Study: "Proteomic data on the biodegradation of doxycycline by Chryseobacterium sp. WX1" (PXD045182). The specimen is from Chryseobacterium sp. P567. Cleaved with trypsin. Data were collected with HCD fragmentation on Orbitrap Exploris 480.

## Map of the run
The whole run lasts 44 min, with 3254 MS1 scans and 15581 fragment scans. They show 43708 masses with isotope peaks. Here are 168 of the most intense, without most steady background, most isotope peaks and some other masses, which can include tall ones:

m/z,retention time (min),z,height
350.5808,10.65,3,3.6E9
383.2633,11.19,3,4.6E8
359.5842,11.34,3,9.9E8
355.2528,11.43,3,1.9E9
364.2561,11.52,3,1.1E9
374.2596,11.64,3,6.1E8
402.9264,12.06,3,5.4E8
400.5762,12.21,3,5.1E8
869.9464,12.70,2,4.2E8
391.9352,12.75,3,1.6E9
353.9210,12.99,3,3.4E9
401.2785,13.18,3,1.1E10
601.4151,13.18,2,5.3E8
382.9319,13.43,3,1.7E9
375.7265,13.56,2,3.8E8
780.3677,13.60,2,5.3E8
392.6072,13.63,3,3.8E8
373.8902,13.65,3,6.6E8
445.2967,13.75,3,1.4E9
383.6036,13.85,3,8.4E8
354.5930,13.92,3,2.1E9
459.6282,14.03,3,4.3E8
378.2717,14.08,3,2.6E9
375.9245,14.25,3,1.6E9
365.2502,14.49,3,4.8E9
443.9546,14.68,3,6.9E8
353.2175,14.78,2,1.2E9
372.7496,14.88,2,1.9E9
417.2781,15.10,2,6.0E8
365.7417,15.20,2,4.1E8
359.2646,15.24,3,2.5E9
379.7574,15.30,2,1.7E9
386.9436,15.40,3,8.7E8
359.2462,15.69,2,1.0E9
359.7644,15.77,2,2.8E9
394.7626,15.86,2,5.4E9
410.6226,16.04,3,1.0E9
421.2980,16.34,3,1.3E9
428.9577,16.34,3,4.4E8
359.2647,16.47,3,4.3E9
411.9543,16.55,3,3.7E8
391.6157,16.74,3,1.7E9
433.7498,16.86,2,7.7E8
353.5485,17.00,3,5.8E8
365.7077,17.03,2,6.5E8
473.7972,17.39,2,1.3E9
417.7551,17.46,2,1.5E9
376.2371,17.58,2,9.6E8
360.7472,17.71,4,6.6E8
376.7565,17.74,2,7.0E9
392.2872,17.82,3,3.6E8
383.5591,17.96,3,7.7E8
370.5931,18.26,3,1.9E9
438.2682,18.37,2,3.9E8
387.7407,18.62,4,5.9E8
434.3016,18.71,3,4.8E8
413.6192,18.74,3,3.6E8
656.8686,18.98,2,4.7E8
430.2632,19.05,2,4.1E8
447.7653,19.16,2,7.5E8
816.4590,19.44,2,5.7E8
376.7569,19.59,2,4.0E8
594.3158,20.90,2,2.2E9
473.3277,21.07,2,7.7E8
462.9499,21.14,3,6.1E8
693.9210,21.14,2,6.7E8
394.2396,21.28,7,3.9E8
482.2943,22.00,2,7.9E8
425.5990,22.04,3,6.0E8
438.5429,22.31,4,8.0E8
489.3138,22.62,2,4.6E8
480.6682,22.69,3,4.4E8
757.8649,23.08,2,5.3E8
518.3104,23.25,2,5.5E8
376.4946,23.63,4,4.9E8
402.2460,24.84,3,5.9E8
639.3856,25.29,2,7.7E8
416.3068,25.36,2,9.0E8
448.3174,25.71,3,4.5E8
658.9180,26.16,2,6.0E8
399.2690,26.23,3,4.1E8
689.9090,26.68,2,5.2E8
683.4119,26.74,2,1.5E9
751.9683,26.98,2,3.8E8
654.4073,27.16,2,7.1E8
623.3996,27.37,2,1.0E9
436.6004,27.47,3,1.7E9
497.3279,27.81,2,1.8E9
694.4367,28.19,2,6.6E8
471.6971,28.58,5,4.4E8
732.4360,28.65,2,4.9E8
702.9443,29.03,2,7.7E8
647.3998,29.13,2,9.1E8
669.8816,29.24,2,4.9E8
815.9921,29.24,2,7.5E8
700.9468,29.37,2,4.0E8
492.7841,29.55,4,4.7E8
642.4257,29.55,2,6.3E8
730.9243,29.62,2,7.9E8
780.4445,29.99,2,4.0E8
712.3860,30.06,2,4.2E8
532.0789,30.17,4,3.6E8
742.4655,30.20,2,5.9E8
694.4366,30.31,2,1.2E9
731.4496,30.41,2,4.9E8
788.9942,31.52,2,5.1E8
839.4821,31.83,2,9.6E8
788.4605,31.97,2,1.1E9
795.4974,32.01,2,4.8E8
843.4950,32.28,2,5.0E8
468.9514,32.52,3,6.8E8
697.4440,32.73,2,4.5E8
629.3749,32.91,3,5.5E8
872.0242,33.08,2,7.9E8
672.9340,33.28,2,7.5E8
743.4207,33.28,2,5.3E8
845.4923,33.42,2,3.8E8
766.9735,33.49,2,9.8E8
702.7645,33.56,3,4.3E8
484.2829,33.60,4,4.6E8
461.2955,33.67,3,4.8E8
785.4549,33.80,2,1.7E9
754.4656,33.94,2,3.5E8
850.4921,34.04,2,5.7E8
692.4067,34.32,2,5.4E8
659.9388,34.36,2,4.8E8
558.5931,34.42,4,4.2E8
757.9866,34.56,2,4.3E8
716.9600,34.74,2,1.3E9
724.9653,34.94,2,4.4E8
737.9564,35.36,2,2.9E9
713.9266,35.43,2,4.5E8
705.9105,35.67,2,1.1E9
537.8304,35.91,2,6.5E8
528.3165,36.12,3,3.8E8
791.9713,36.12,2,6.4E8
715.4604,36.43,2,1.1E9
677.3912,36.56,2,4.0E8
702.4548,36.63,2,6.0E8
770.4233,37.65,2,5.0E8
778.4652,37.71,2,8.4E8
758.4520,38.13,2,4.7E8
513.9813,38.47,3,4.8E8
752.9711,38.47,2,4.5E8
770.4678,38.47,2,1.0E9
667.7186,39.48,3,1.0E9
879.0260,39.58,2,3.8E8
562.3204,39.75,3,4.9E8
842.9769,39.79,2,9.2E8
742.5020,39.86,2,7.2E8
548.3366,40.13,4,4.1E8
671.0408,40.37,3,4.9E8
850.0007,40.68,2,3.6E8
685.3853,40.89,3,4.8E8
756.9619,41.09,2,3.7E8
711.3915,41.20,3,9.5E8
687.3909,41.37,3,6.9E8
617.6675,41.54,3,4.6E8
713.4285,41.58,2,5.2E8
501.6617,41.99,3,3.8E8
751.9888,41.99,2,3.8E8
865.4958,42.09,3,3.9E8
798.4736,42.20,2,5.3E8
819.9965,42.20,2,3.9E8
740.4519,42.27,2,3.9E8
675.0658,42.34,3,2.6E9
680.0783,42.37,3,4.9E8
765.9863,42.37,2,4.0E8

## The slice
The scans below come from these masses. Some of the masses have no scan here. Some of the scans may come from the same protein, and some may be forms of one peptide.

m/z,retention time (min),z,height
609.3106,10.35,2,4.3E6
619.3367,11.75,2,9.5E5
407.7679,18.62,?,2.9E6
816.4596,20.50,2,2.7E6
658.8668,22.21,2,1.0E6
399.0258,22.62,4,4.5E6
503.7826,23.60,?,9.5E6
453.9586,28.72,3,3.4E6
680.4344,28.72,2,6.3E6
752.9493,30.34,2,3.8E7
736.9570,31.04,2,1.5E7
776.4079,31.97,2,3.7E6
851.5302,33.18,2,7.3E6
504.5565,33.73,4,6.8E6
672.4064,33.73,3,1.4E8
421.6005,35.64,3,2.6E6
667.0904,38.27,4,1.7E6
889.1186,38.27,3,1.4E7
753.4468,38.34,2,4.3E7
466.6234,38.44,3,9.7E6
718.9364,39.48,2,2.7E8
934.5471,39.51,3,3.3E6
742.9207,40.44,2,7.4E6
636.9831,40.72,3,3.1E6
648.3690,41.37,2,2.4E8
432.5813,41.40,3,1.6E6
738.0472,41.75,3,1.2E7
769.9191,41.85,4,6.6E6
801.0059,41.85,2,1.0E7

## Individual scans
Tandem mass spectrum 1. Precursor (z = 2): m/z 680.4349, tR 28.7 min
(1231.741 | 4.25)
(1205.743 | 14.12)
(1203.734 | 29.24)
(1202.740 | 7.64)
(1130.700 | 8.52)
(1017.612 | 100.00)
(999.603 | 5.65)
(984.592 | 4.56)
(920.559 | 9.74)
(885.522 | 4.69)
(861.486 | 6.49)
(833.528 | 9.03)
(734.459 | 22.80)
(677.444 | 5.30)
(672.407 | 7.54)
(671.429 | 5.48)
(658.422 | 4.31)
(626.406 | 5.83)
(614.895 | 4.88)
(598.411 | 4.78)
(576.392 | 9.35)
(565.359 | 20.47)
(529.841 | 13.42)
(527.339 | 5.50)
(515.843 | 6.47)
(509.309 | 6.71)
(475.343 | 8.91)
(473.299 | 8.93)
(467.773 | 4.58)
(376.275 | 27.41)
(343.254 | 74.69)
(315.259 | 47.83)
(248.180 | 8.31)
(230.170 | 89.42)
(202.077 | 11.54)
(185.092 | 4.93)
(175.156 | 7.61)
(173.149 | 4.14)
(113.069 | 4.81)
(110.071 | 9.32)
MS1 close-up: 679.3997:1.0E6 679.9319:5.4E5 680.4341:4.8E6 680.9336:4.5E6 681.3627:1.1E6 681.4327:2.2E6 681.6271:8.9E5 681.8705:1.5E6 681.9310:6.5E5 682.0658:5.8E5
Best match: (tmt)-LPSVGTTVK(tmt) [99%]
What each peak is: y8 = 1017.612; intact tag = 230.170; b1 = 343.254; a1 = 315.259; y1 = 376.275; y5 = 734.459; y7 = 920.559; y3 = 576.392; y6 = 833.528; y2 = 475.343; y8^2+ = 509.309; b4 = 626.406; y8-H2O = 999.603; b3 = 527.339; parent-H2O^2+ = 671.429; y4 = 677.444; internal PS = 185.092; a4 = 598.411; b7 = 885.522; b8 = 984.592

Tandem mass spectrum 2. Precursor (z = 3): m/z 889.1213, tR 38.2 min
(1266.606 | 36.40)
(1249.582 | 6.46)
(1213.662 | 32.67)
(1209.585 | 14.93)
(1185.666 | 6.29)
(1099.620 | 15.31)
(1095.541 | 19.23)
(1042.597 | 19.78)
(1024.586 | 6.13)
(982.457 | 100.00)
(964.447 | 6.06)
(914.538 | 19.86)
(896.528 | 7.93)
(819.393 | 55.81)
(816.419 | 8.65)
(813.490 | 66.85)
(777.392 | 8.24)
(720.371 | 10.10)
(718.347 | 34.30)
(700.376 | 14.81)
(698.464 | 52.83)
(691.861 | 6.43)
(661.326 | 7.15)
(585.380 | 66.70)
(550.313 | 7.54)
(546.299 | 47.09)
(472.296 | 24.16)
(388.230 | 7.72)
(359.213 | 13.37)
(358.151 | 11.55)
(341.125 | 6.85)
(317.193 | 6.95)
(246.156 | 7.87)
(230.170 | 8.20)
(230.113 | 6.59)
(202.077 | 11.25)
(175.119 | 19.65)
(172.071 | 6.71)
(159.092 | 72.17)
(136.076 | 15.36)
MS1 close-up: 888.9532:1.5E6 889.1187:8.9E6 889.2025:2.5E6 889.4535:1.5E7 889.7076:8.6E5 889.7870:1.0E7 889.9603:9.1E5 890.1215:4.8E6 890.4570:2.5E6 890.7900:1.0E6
Best match: (tmt)-ELLIDTQGNWGNIYTGDSAAAAR [99%]
What each peak is: y10 = 982.457; Imm-W = 159.092; b5 = 813.490; b3 = 585.380; y9 = 819.393; b4 = 698.464; y6 = 546.299; y13 = 1266.606; y8 = 718.347; b9 = 1213.662; b2 = 472.296; b6 = 914.538; b7 = 1042.597; y1 = 175.119; y11 = 1095.541; Imm-Y = 136.076; b8 = 1099.620; y12 = 1209.585; b1 = 359.213; internal GNW = 358.151; intact tag = 230.170; b6-H2O = 896.528; y2 = 246.156; y4 = 388.230; y7 = 661.326; y3 = 317.193; internal GN = 172.071; internal TQ = 230.113; y13-NH3 = 1249.582; a9 = 1185.666; b7-H2O = 1024.586; y10-H2O = 964.447

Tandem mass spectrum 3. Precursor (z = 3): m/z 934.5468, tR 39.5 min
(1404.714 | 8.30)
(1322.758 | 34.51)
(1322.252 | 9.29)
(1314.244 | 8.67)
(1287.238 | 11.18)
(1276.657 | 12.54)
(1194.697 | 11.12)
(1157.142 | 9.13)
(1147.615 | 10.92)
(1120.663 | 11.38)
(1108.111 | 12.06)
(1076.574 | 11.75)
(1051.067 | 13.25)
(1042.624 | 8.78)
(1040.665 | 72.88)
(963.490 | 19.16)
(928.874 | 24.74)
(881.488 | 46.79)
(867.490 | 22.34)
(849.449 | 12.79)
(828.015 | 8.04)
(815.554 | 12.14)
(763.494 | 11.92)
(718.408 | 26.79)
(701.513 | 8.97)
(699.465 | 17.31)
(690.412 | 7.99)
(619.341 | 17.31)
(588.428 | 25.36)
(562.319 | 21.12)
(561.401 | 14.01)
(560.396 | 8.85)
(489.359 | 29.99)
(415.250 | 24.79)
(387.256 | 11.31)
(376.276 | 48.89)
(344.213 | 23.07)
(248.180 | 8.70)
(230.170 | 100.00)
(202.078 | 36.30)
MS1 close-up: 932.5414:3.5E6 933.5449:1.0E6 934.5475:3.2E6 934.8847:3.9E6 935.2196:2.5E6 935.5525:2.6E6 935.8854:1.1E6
Best match: (tmt)-NAFGVMNLAEQNPQK(tmt)IVLK(tmt) [99%]
What each peak is: intact tag = 230.170; y1 = 376.276; y2 = 489.359; b5 = 718.408; y3 = 588.428; b2 = 415.250; parent-NH3^3+ = 928.874; b1 = 344.213; b3 = 562.319; b7 = 963.490; b4 = 619.341; y8^2+ = 699.465; b15^2+ = 1051.067; b6 = 849.449; b10 = 1276.657; y9^2+ = 763.494; b8 = 1076.574; y16^2+ = 1120.663; a2 = 387.256; b9 = 1147.615; b17^2+ = 1157.142; y4 = 701.513; y14^2+ = 1042.624; b11 = 1404.714; y10^2+ = 828.015; a5 = 690.412

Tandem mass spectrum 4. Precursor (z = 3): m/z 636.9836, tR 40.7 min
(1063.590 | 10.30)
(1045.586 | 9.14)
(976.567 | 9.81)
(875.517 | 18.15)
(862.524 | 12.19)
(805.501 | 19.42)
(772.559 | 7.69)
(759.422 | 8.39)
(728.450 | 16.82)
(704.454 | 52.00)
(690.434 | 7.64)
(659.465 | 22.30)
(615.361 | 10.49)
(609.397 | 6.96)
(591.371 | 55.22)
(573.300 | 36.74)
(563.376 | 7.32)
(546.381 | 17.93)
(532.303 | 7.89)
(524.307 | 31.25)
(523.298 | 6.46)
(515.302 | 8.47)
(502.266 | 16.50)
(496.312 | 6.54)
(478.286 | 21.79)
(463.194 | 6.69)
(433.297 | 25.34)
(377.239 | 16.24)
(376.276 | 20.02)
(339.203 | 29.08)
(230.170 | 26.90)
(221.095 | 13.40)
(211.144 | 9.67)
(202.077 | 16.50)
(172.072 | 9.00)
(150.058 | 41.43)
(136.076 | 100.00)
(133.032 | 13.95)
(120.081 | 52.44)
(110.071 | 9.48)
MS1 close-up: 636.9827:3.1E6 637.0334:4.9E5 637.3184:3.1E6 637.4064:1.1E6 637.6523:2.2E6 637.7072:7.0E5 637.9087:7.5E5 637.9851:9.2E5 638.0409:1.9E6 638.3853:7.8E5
Best match: (tmt)-FTIITGNSYGAGNYAM [99%]
What each peak is: Imm-Y = 136.076; b3 = 591.371; Imm-F = 120.081; b4 = 704.454; y1 = 150.058; intact tag = 230.170; b2 = 478.286; b5 = 805.501; b1 = 377.239; y2 = 221.095; b6 = 862.524; b8 = 1063.590; b7 = 976.567; b8-H2O = 1045.586; internal GN = 172.072; a3 = 563.376

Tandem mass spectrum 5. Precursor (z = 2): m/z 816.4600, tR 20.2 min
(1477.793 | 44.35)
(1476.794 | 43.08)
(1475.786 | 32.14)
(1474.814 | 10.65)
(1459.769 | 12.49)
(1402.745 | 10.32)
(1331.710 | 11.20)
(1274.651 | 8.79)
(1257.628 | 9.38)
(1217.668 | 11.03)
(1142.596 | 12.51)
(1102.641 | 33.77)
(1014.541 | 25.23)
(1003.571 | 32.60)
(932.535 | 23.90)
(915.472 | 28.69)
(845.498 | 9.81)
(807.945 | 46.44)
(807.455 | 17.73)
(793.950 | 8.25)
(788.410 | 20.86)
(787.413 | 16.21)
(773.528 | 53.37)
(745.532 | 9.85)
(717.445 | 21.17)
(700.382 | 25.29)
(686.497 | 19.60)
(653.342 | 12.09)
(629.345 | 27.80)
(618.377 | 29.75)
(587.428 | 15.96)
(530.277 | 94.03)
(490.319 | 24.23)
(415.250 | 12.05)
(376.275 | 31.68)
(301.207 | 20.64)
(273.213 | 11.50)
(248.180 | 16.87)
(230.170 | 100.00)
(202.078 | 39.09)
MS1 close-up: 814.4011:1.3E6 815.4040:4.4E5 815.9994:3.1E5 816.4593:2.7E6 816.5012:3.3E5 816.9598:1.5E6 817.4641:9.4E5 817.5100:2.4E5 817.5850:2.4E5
Best match: (tmt)-ANDVASQVQNK(tmt) [99%]
What each peak is: intact tag = 230.170; b3 = 530.277; parent-NH3^2+ = 807.945; y8 = 1102.641; y7 = 1003.571; y1 = 376.275; y3 = 618.377; b7 = 915.472; b4 = 629.345; b5 = 700.382; b8 = 1014.541; y2 = 490.319; y6 = 932.535; y4 = 717.445; b1 = 301.207; parent-H2O^2+ = 807.455; b6 = 787.413; b9 = 1142.596; b2 = 415.250; a1 = 273.213; y10 = 1331.710; y9 = 1217.668; y5 = 845.498

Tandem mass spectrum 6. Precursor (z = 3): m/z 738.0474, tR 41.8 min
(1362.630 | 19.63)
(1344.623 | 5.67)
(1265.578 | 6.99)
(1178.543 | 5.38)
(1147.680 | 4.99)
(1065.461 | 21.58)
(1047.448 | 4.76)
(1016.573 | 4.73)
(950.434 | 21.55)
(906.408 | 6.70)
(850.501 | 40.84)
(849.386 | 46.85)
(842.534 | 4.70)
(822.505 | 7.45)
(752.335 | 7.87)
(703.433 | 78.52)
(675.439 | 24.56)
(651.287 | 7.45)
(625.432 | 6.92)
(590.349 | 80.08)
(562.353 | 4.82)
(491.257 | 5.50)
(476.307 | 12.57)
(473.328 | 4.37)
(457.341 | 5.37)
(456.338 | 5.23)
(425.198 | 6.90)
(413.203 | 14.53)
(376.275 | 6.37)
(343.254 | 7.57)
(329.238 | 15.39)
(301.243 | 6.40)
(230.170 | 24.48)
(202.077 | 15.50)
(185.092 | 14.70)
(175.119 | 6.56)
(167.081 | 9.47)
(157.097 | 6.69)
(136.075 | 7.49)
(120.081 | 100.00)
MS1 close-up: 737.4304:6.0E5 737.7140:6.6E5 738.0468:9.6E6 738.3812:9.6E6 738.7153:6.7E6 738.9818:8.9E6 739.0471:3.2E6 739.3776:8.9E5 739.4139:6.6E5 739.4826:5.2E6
Best match: (tmt)-VFNIFPSIDTPTC(cam)ASSAR [80%] or (tmt)-VFNIFPSIDTPTC(cam)AASSR [10%]
What each peak is, taking the likeliest candidate: Imm-F = 120.081; b3 = 590.349; b4 = 703.433; y8 = 849.386; b5 = 850.501; a4 = 675.439; intact tag = 230.170; y10 = 1065.461; y9 = 950.434; y13 = 1362.630; b1 = 329.238; internal PS = 185.092; internal PSID = 413.203; b2 = 476.307; internal PS-H2O = 167.081; y7 = 752.335; y6 = 651.287; a5 = 822.505; y12 = 1265.578; y8^2+ = 425.198; internal PS-CO = 157.097; y1 = 175.119; a1 = 301.243; y13-H2O = 1344.623; y5 = 491.257; y11 = 1178.543; b8 = 1147.680; a3 = 562.353; y10-H2O = 1047.448; b7-H2O = 1016.573

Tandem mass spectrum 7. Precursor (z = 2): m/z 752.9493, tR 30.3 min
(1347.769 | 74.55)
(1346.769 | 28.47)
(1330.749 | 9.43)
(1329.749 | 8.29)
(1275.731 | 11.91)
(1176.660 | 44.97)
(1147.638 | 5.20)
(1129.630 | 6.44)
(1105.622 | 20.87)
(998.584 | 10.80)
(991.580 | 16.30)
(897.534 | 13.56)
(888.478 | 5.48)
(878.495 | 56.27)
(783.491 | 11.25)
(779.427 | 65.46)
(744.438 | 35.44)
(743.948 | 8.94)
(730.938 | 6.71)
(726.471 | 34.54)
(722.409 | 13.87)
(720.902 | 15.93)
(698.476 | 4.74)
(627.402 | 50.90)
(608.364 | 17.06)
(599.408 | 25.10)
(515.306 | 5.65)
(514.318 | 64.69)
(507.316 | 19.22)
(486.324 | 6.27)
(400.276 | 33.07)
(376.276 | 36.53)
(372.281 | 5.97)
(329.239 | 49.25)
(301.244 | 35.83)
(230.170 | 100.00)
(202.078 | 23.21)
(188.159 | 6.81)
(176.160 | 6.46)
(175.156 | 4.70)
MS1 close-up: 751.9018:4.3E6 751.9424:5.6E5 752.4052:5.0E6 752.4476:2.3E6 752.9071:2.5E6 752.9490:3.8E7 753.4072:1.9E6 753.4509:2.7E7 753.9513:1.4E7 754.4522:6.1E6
Best match: (tmt)-VANIVGNTMK(tmt) [99%]
What each peak is: intact tag = 230.170; y5 = 779.427; b3 = 514.318; y6 = 878.495; b4 = 627.402; b1 = 329.239; y9 = 1176.660; y1 = 376.276; a1 = 301.244; parent-NH3^2+ = 744.438; b5 = 726.471; b2 = 400.276; a4 = 599.408; y8 = 1105.622; y2 = 507.316; y3 = 608.364; y7 = 991.580; y4 = 722.409; b7 = 897.534; b6 = 783.491; b8 = 998.584; parent-H2O^2+ = 743.948; b9 = 1129.630; a3 = 486.324; a2 = 372.281; a5 = 698.476

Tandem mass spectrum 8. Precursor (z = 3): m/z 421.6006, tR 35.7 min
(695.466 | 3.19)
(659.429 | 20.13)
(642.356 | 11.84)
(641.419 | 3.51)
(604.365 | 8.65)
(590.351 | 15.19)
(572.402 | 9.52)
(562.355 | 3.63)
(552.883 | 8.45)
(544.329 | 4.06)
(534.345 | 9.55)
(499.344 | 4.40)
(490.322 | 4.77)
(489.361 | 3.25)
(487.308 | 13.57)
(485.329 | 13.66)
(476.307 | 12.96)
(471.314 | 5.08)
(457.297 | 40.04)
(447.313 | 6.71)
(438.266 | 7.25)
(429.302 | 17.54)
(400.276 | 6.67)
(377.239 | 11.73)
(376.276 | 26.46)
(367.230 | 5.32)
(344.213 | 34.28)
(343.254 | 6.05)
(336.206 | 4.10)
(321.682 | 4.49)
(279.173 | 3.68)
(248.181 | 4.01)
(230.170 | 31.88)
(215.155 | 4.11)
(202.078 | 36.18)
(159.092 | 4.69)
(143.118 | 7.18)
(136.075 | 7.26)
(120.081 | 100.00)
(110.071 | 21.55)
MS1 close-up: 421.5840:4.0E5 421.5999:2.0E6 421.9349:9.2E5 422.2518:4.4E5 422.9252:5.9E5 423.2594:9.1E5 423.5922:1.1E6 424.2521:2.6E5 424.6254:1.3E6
Best match: (tmt)-NIFSLT(-h2o)K(tmt) [75%] or (tmt)-NIFS(-h2o)LTK(tmt) [15%]
What each peak is, taking the likeliest candidate: Imm-F = 120.081; b2 = 457.297; b1 = 344.213; intact tag = 230.170; y1 = 376.276; y4 = 659.429; a2 = 429.302; y3 = 572.402; b3 = 604.365; y4-H2O = 641.419

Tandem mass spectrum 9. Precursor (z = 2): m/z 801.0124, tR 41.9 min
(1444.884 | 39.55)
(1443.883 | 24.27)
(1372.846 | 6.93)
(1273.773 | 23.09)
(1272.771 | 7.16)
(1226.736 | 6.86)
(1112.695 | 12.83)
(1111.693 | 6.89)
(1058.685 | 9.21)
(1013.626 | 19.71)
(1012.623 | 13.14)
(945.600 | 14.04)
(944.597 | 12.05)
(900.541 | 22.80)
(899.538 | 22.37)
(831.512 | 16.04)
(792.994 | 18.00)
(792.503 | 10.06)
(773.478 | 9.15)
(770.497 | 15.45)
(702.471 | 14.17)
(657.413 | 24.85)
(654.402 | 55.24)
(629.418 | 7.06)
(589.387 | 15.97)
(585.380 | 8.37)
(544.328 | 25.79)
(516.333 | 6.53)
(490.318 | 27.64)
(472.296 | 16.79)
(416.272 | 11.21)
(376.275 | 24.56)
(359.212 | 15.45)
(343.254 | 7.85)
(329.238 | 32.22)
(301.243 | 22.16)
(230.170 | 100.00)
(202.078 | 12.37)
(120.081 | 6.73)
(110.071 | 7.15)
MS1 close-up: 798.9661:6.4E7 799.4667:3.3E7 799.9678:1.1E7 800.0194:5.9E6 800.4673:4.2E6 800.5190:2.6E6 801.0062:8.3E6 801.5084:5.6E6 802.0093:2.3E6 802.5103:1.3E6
Best match: (tmt)-VSQLIELVNK(tmt) [90%]
What each peak is: intact tag = 230.170; b1 = 329.238; y2 = 490.318; b3 = 544.328; b4 = 657.413; y1 = 376.275; b6 M+1 = 900.541; b6 = 899.538; a1 = 301.243; y5 = 831.512; y3 = 589.387; b5 = 770.497; y4 = 702.471; y6 M+1 = 945.600; b7 = 1012.623; y6 = 944.597; b2 = 416.272; y9 = 1272.771; a4 = 629.418; b8 = 1111.693; a3 = 516.333

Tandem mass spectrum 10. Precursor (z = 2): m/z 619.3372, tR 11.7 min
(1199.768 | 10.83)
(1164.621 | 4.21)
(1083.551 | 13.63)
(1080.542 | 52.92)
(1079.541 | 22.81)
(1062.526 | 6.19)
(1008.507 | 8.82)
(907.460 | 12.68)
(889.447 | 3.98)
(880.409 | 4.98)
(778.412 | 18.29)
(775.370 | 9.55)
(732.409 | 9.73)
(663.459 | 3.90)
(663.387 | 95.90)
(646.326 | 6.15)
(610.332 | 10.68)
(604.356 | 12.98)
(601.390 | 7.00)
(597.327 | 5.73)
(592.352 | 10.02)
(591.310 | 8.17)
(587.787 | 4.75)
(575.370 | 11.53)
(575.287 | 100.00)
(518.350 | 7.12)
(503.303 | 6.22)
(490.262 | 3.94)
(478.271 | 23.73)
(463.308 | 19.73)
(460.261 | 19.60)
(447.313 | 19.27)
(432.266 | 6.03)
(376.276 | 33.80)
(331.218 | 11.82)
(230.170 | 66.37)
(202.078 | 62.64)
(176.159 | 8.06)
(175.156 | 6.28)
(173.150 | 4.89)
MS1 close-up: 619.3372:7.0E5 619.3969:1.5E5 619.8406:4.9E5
Best match: (tmt)-TEN(deam)AESK(tmt) [99%]
What each peak is: b3 = 575.287; y4 = 663.387; intact tag = 230.170; y1 = 376.276; y2 = 463.308; b2 = 460.261; y5 = 778.412; y6 = 907.460; b1 = 331.218; parent-H2O^2+ = 610.332; y3 = 592.352; b5 = 775.370; b4 = 646.326; a2 = 432.266; y6-H2O = 889.447

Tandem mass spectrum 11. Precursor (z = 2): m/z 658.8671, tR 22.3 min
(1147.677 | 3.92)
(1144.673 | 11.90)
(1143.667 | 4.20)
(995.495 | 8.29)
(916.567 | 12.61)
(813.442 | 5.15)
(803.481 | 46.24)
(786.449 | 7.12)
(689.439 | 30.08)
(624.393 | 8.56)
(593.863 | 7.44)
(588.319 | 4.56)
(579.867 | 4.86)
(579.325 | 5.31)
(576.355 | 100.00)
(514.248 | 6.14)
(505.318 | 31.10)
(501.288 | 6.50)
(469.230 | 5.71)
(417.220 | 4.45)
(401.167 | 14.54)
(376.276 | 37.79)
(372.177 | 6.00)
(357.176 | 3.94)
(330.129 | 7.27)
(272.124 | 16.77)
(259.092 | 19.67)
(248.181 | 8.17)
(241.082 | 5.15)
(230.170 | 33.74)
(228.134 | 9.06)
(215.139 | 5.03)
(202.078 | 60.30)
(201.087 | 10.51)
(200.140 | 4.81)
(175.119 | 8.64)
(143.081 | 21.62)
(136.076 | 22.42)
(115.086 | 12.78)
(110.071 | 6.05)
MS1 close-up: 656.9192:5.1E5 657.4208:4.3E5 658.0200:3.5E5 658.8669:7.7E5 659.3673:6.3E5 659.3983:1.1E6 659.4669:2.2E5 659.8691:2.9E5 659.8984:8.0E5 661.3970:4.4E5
Best match: AAEELNIAEK(tmt) [99%]
What each peak is: y3 = 576.355; y5 = 803.481; y1 = 376.276; intact tag = 230.170; y2 = 505.318; y4 = 689.439; b2 = 143.081; internal EE = 259.092; b3 = 272.124; b4 = 401.167; a2 = 115.086; y6 = 916.567; internal AE = 201.087; internal LN = 228.134; internal AEE = 330.129; y5-NH3 = 786.449; b5 = 514.248; internal EEL = 372.177; internal EE-H2O = 241.082; internal LN-CO = 200.140; internal ELN = 357.176

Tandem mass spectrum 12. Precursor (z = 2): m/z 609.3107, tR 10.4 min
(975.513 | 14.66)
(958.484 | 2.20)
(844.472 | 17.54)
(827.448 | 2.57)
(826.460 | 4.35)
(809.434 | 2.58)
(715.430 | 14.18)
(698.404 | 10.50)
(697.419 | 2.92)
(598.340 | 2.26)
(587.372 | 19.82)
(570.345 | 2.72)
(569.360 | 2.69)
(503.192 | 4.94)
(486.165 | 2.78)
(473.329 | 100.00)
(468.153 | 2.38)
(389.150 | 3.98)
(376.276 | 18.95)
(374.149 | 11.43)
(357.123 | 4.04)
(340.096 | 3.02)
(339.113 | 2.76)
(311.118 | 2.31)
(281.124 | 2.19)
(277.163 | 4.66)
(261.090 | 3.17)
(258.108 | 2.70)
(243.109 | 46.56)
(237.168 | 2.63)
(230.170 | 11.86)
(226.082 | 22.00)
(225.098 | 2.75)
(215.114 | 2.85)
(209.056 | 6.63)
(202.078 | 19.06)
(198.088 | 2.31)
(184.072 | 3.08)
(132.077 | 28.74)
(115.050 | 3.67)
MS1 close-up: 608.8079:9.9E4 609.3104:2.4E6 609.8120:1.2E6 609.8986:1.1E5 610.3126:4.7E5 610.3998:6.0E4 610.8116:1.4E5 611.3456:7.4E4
Best match: NQMEQNPK(tmt) [99%]
What each peak is: y2 = 473.329; b2 = 243.109; b2-NH3 = 226.082; y3 = 587.372; y1 = 376.276; y5 = 844.472; y6 = 975.513; y4 = 715.430; intact tag = 230.170; b3 = 374.149; y4-NH3 = 698.404; b4 = 503.192; y5-H2O = 826.460; b3-NH3 = 357.123; internal QME = 389.150; internal ME = 261.090; y4-H2O = 697.419; a2 = 215.114; b4-NH3 = 486.165; b2-H2O = 225.098; y3-NH3 = 570.345; internal EQ = 258.108; y3-H2O = 569.360; y5-NH3 = 827.448; y6-NH3 = 958.484

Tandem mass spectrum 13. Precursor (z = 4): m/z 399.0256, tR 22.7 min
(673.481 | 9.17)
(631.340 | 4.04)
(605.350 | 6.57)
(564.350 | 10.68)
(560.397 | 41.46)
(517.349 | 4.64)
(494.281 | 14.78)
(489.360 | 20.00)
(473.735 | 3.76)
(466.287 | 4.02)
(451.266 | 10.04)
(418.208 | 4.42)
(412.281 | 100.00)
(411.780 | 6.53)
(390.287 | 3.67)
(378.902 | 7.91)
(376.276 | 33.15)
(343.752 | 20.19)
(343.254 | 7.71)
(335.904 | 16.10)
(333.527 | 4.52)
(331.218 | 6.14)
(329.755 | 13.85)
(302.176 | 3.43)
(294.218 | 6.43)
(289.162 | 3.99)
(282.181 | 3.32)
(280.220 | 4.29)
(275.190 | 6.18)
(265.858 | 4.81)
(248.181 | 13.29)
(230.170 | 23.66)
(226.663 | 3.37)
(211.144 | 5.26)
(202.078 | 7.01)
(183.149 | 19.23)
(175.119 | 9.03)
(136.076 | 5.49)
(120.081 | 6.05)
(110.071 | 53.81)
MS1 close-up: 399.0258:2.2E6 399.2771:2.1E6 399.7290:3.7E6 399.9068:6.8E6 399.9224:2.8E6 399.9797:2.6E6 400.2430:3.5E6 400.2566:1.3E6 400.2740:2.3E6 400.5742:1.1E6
Best match: (tmt)-K(tmt)VHPLALK(tmt) [99%]
What each peak is: b3^2+ = 412.281; Imm-H = 110.071; y3 = 560.397; y1 = 376.276; intact tag = 230.170; b2^2+ = 343.752; y2 = 489.360; internal PL-CO = 183.149; y4 = 673.481; b1^2+ = 294.218; b3^3+ = 275.190; internal PL = 211.144; b5^2+ = 517.349; internal PLA = 282.181

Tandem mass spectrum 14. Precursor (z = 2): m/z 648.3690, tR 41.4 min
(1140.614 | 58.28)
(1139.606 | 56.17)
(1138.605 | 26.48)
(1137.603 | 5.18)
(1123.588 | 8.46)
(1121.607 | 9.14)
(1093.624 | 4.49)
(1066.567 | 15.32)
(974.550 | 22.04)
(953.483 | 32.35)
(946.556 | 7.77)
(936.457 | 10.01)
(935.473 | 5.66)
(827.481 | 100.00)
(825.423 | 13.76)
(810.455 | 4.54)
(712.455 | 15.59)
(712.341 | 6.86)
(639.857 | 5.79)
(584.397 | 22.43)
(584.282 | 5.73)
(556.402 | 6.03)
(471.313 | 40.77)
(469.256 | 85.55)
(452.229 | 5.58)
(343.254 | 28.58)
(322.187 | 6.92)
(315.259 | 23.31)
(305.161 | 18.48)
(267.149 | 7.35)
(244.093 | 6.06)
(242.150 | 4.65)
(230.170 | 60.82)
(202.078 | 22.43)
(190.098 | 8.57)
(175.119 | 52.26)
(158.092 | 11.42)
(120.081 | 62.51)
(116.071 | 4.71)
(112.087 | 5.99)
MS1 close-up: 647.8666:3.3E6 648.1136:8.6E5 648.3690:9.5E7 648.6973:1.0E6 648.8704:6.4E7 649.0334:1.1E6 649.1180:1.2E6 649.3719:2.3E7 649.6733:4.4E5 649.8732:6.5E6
Best match: (tmt)-IQLQDFFR [99%]
What each peak is: b5 = 827.481; y3 = 469.256; Imm-F = 120.081; intact tag = 230.170; y1 = 175.119; b2 = 471.313; y7 = 953.483; b1 = 343.254; a1 = 315.259; b3 = 584.397; b6 = 974.550; y2-NH3 = 305.161; b4 = 712.455; y6 = 825.423; y1-NH3 = 158.092; y7-NH3 = 936.457; a6 = 946.556; y2 = 322.187; y5 = 712.341; internal QD = 244.093; a3 = 556.402; Imm-R-NH3 = 112.087; parent-NH3^2+ = 639.857; y4 = 584.282; y7-H2O = 935.473; y3-NH3 = 452.229; internal QL = 242.150; b5-NH3 = 810.455

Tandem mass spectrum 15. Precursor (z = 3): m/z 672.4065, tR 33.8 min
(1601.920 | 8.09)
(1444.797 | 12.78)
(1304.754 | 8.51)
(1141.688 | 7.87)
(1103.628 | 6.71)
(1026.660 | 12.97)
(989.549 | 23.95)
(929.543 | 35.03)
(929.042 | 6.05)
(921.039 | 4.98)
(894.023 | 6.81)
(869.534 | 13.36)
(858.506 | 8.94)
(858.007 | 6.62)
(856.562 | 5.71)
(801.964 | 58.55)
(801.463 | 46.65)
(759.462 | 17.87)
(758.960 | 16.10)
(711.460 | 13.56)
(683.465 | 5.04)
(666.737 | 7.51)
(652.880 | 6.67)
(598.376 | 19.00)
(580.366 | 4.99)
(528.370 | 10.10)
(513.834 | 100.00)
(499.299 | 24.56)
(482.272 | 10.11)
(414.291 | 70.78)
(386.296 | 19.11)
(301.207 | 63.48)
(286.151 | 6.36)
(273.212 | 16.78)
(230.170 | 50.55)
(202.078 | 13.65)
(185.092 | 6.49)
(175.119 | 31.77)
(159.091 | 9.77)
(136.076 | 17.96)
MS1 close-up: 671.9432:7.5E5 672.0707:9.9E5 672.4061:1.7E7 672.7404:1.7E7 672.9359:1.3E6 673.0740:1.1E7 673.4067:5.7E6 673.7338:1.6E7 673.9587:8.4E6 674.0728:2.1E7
Best match: (tmt)-AIPSIYDGLK(tmt)PVQR [99%]
What each peak is: y7^2+ = 513.834; b2 = 414.291; b1 = 301.207; y12^2+ M+1 = 801.964; intact tag = 230.170; y12^2+ = 801.463; y1 = 175.119; y4 = 499.299; b7 = 989.549; a2 = 386.296; b4 = 598.376; Imm-Y = 136.076; b10^2+ M+1 = 759.462; a1 = 273.212; b10^2+ = 758.960; b5 = 711.460; y7 = 1026.660; y4-NH3 = 482.272; internal GLK(tmt) = 528.370; y13^2+ M+1 = 858.506; y9 = 1304.754; y12 = 1601.920; y8 = 1141.688; parent-NH3^3+ = 666.737; y9^2+ = 652.880; y13^2+ = 858.007; internal PS = 185.092; y2-NH3 = 286.151; y5 = 856.562; a5 = 683.465; b4-H2O = 580.366

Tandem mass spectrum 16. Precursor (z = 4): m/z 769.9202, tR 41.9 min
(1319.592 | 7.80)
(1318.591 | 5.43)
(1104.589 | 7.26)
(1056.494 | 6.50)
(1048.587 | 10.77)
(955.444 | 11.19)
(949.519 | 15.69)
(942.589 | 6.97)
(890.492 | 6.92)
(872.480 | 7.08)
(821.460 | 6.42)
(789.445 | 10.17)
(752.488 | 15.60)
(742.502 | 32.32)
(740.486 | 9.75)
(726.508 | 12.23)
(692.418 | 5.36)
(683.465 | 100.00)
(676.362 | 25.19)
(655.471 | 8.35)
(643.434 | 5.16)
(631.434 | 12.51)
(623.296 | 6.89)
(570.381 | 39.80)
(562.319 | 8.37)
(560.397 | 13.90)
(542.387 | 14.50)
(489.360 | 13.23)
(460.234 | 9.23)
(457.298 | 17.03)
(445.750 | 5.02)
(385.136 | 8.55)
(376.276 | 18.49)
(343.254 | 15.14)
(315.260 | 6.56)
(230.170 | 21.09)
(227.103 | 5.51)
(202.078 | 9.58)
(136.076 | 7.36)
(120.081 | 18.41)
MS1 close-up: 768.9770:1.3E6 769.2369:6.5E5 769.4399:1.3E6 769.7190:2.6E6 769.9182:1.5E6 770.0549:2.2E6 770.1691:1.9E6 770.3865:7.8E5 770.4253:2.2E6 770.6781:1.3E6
Best match: (tmt)-VVYTEQVPEIANEPNYDAALAALK(tmt) [90%]
What each peak is: intact tag = 230.170; y1 = 376.276; b6 = 949.519; y3-H2O = 542.387; y3 = 560.397; y2 = 489.360; y4 = 631.434; b7 = 1048.587; Imm-Y = 136.076; b5 = 821.460; b4 = 692.418

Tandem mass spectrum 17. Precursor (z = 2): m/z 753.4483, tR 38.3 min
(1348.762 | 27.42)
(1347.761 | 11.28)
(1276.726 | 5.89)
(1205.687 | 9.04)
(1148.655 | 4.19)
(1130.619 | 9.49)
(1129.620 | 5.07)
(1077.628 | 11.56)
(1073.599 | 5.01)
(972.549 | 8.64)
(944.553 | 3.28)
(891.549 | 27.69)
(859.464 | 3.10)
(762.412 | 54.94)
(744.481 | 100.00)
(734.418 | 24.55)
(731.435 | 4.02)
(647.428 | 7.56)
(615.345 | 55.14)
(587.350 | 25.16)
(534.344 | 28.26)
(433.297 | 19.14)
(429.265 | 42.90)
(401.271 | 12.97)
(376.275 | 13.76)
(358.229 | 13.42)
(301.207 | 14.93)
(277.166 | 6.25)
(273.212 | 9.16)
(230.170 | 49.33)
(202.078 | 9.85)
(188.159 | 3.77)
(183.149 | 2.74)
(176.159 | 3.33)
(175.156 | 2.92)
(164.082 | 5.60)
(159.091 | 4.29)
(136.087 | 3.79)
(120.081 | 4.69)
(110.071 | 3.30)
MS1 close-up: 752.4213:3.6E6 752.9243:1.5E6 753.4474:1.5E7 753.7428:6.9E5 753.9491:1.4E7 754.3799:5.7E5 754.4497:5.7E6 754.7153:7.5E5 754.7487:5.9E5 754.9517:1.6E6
Best match: (tmt)-AGAWFPITGK(tmt) [99%]
What each peak is: y5 = 744.481; b4 = 615.345; b5 = 762.412; intact tag = 230.170; b3 = 429.265; y3 = 534.344; y6 = 891.549; a4 = 587.350; a5 = 734.418; y2 = 433.297; b1 = 301.207; y1 = 376.275; b2 = 358.229; a3 = 401.271; y7 = 1077.628; b9 = 1130.619; a1 = 273.212; y9 = 1205.687; b7 = 972.549; y4 = 647.428; b8 = 1073.599; Imm-F = 120.081; Imm-W = 159.091; a7 = 944.553; b6 = 859.464

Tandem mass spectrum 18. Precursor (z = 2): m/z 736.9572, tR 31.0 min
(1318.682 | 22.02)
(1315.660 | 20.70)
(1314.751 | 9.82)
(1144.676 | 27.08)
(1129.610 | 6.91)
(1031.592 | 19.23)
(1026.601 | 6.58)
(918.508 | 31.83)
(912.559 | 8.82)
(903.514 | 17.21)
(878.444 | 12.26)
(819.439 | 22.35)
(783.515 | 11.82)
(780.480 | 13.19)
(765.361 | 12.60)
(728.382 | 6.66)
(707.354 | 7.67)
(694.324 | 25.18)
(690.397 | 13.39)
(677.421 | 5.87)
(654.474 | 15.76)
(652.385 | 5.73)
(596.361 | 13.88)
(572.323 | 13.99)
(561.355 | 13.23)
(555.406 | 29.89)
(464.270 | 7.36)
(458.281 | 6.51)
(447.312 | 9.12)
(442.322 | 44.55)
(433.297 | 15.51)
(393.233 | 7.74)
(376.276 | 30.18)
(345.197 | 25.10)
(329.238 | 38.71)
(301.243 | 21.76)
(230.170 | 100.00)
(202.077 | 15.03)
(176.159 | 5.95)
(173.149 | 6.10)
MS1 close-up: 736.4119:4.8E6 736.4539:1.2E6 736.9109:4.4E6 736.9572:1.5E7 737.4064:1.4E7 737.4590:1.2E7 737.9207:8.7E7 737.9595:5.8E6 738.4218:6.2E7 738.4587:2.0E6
Best match: (tmt)-VLIVEENAK(tmt) [99%]
What each peak is: intact tag = 230.170; b2 = 442.322; b1 = 329.238; y6 = 918.508; y1 = 376.276; b3 = 555.406; y8 = 1144.676; y5 = 819.439; a1 = 301.243; y7 = 1031.592; b4 = 654.474; y4 = 690.397; y3 = 561.355; b5 = 783.515; y2 = 447.312; b6 = 912.559; b7 = 1026.601

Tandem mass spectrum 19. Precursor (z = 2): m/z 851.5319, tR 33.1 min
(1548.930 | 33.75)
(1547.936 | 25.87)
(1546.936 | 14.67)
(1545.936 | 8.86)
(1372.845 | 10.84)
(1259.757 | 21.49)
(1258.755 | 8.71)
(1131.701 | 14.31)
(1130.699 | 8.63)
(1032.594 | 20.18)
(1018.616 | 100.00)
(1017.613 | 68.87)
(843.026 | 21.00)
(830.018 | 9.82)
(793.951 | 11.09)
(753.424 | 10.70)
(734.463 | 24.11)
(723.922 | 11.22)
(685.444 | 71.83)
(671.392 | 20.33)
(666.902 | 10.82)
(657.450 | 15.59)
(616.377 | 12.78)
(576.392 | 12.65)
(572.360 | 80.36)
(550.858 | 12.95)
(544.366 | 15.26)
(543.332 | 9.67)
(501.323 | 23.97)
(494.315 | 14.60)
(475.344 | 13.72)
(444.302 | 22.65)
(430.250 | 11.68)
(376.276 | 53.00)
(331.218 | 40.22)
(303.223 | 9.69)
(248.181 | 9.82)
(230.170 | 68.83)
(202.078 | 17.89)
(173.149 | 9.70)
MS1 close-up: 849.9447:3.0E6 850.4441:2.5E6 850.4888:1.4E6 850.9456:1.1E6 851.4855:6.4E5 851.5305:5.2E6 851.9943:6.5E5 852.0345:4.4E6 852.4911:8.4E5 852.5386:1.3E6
Against scan 1, this peptide measures about 342.19 Da heavier. The peaks in common include that scan's y1, y2, y3, y5 and y8. Shifted by that mass: that scan's b1 to 685.444 (b5 here).
Best match: (tmt)-TIGALPSVGTTVK(tmt) [99%]
What each peak is: b4 = 572.360; b5 = 685.444; y8 = 1017.613; intact tag = 230.170; y1 = 376.276; b1 = 331.218; y5 = 734.463; b3 = 501.323; b2 = 444.302; a5 = 657.450; a4 = 544.366; y2 = 475.344; y3 = 576.392; a1 = 303.223; y11 = 1258.755; y9 = 1130.699

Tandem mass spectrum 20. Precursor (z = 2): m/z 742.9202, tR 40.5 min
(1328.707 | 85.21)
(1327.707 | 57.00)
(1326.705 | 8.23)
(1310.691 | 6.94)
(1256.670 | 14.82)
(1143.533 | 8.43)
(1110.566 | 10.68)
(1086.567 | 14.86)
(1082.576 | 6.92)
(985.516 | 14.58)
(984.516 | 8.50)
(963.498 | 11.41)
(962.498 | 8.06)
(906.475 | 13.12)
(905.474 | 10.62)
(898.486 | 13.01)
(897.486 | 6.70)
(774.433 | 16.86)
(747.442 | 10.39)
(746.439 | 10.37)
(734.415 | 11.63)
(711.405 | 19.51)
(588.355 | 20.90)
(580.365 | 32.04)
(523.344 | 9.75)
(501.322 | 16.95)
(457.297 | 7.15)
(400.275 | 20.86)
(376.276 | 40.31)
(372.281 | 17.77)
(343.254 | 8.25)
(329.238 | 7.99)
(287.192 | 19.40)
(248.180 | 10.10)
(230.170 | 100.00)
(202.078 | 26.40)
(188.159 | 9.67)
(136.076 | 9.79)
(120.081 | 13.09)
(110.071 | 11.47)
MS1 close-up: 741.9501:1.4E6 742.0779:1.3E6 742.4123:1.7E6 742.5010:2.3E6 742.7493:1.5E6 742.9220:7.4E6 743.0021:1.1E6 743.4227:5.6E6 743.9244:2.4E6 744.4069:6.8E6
Best match: (tmt)-GLTSWMGFK(tmt) [99%]
What each peak is: intact tag = 230.170; y1 = 376.276; y3 = 580.365; b4 = 588.355; b2 = 400.275; y4 = 711.405; b1 = 287.192; a2 = 372.281; b3 = 501.322; b5 = 774.433; Imm-F = 120.081; b6 = 905.474; a5 = 746.439; y2 = 523.344; y6 = 984.516; b7 = 962.498; y5 = 897.486

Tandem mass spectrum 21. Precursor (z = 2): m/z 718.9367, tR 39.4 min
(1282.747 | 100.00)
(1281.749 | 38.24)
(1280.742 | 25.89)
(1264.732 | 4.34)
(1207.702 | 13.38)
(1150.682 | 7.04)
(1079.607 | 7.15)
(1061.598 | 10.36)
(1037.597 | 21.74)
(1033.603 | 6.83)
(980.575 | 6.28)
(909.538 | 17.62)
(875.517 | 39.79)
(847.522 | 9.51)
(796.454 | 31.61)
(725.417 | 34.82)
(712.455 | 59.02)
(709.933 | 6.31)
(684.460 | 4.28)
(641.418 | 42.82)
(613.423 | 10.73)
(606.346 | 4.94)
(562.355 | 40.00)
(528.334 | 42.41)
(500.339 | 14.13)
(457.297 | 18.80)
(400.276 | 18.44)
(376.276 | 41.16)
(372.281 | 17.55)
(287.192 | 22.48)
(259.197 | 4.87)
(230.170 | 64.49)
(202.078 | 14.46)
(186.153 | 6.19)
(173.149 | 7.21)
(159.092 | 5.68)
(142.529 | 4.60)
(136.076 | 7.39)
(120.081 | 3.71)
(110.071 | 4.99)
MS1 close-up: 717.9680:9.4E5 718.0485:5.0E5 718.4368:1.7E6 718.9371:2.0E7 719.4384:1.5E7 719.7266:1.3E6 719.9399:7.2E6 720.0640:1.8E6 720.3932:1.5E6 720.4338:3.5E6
Best match: (tmt)-GLGAIAYWK(tmt) [45%] or (tmt)-GLGALAYWK(tmt) [45%] or (tmt)-GIGALAYWK(tmt) [10%]
What each peak is, taking the likeliest candidate: intact tag = 230.170; b6 = 712.455; b5 = 641.418; b4 = 528.334; y1 = 376.276; y2 = 562.355; b7 = 875.517; y3 = 725.417; y4 = 796.454; b1 = 287.192; y7 = 1037.597; b3 = 457.297; b2 = 400.276; y5 = 909.538; a2 = 372.281; a4 = 500.339; a5 = 613.423; b8 = 1061.598; a7 = 847.522; Imm-Y = 136.076; y8 = 1150.682; a8 = 1033.603; parent-H2O^2+ = 709.933; y6 = 980.575; Imm-W = 159.092; a1 = 259.197; a6 = 684.460

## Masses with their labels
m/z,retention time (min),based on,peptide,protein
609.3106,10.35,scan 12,NQMEQNPK(tmt),ABC transporter permease (A0A411DSS9)
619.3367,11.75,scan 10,(tmt)-TEN(deam)AESK(tmt),ABC transporter permease (A0A411DSS9)
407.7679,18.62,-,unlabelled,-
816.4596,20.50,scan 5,(tmt)-ANDVASQVQNK(tmt),YtxH domain-containing protein (A0A1Z3W0W3)
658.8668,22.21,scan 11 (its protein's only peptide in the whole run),AAEELNIAEK(tmt),Tetratricopeptide repeat protein (A0A411DS51) (rests on one peptide)
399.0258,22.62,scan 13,(tmt)-K(tmt)VHPLALK(tmt),WYL domain-containing protein (A0A411DRH4)
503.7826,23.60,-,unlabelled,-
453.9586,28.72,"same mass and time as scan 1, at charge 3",(tmt)-LPSVGTTVK(tmt),tpx
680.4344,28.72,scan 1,(tmt)-LPSVGTTVK(tmt),tpx
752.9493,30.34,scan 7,(tmt)-VANIVGNTMK(tmt),DNA gyrase/topoisomerase IV subunit A (A0A411DMK3)
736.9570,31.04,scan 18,(tmt)-VLIVEENAK(tmt),histidine kinase (A0AAD1DUP2)
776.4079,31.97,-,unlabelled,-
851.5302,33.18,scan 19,(tmt)-TIGALPSVGTTVK(tmt),tpx
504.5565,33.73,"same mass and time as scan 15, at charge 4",(tmt)-AIPSIYDGLK(tmt)PVQR,DNA gyrase/topoisomerase IV subunit A (A0A411DMK3)
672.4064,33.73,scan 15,(tmt)-AIPSIYDGLK(tmt)PVQR,DNA gyrase/topoisomerase IV subunit A (A0A411DMK3)
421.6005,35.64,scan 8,(tmt)-NIFSLT(-h2o)K(tmt) (site uncertain),histidine kinase (A0AAD1DUP2)
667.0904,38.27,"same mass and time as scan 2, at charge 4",(tmt)-ELLIDTQGNWGNIYTGDSAAAAR,DNA gyrase/topoisomerase IV subunit A (A0A411DMK3)
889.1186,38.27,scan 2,(tmt)-ELLIDTQGNWGNIYTGDSAAAAR,DNA gyrase/topoisomerase IV subunit A (A0A411DMK3)
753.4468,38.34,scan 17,(tmt)-AGAWFPITGK(tmt),Acyl-CoA carboxylase subunit beta (A0A411DPF5)
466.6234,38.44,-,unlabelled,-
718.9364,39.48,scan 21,(tmt)-GLGAIAYWK(tmt) (I or L uncertain),YtxH domain-containing protein (A0A1Z3W0W3)
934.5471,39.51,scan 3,(tmt)-NAFGVMNLAEQNPQK(tmt)IVLK(tmt),a variant or close relative of WYL domain-containing protein (A0A411DRH4)
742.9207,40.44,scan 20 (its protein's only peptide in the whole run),(tmt)-GLTSWMGFK(tmt),Glycosyltransferase (A0A411DTL1) (rests on one peptide)
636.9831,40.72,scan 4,(tmt)-FTIITGNSYGAGNYAM,Acyl-CoA carboxylase subunit beta (A0A411DPF5)
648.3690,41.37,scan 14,(tmt)-IQLQDFFR,TolC family protein (A0A411DK44)
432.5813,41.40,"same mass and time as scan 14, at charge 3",(tmt)-IQLQDFFR,TolC family protein (A0A411DK44)
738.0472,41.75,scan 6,(tmt)-VFNIFPSIDTPTC(cam)ASSAR (uncertain),-
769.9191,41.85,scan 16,(tmt)-VVYTEQVPEIANEPNYDAALAALK(tmt),tpx
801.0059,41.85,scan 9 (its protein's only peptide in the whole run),(tmt)-VSQLIELVNK(tmt),recF (rests on one peptide)

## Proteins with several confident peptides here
- Scans 1, 16 and 19: 3 peptides of Thiol peroxidase (tpx, A0A411DM60, Chryseobacterium indologenes). These scans cover residues 14-26 and 143-166 of its 166 residues.
- Scans 2, 7 and 15: 3 peptides of DNA gyrase/topoisomerase IV subunit A (EU348_10420, A0A411DMK3, Chryseobacterium indologenes). These scans cover residues 36-49, 66-75 and 95-117 of its 863 residues.
- Scans 3 and 13: 2 peptides of WYL domain-containing protein (EU348_18040, A0A411DRH4, Chryseobacterium indologenes) or of its close relatives.
- Scans 4 and 17: 2 peptides of Acyl-CoA carboxylase subunit beta (EU348_13850, A0A411DPF5, Chryseobacterium indologenes). These scans cover residues 106-115 and 415-430 of its 542 residues.
- Scans 5 and 21: 2 peptides of YtxH domain-containing protein (EG352_04570, A0A1Z3W0W3, Chryseobacterium indologenes). These scans cover residues 13-21 and 55-65 of its 78 residues.
- Scans 8 and 18: 2 peptides of histidine kinase (EG352_05675, A0AAD1DUP2, Chryseobacterium indologenes). These scans cover residues 937-945 and 1092-1098 of its 1202 residues.
- Scans 10 and 12: 2 peptides of ABC transporter permease (EU348_20240, A0A411DSS9, Chryseobacterium indologenes). These scans cover residues 108-114 and 333-340 of its 504 residues.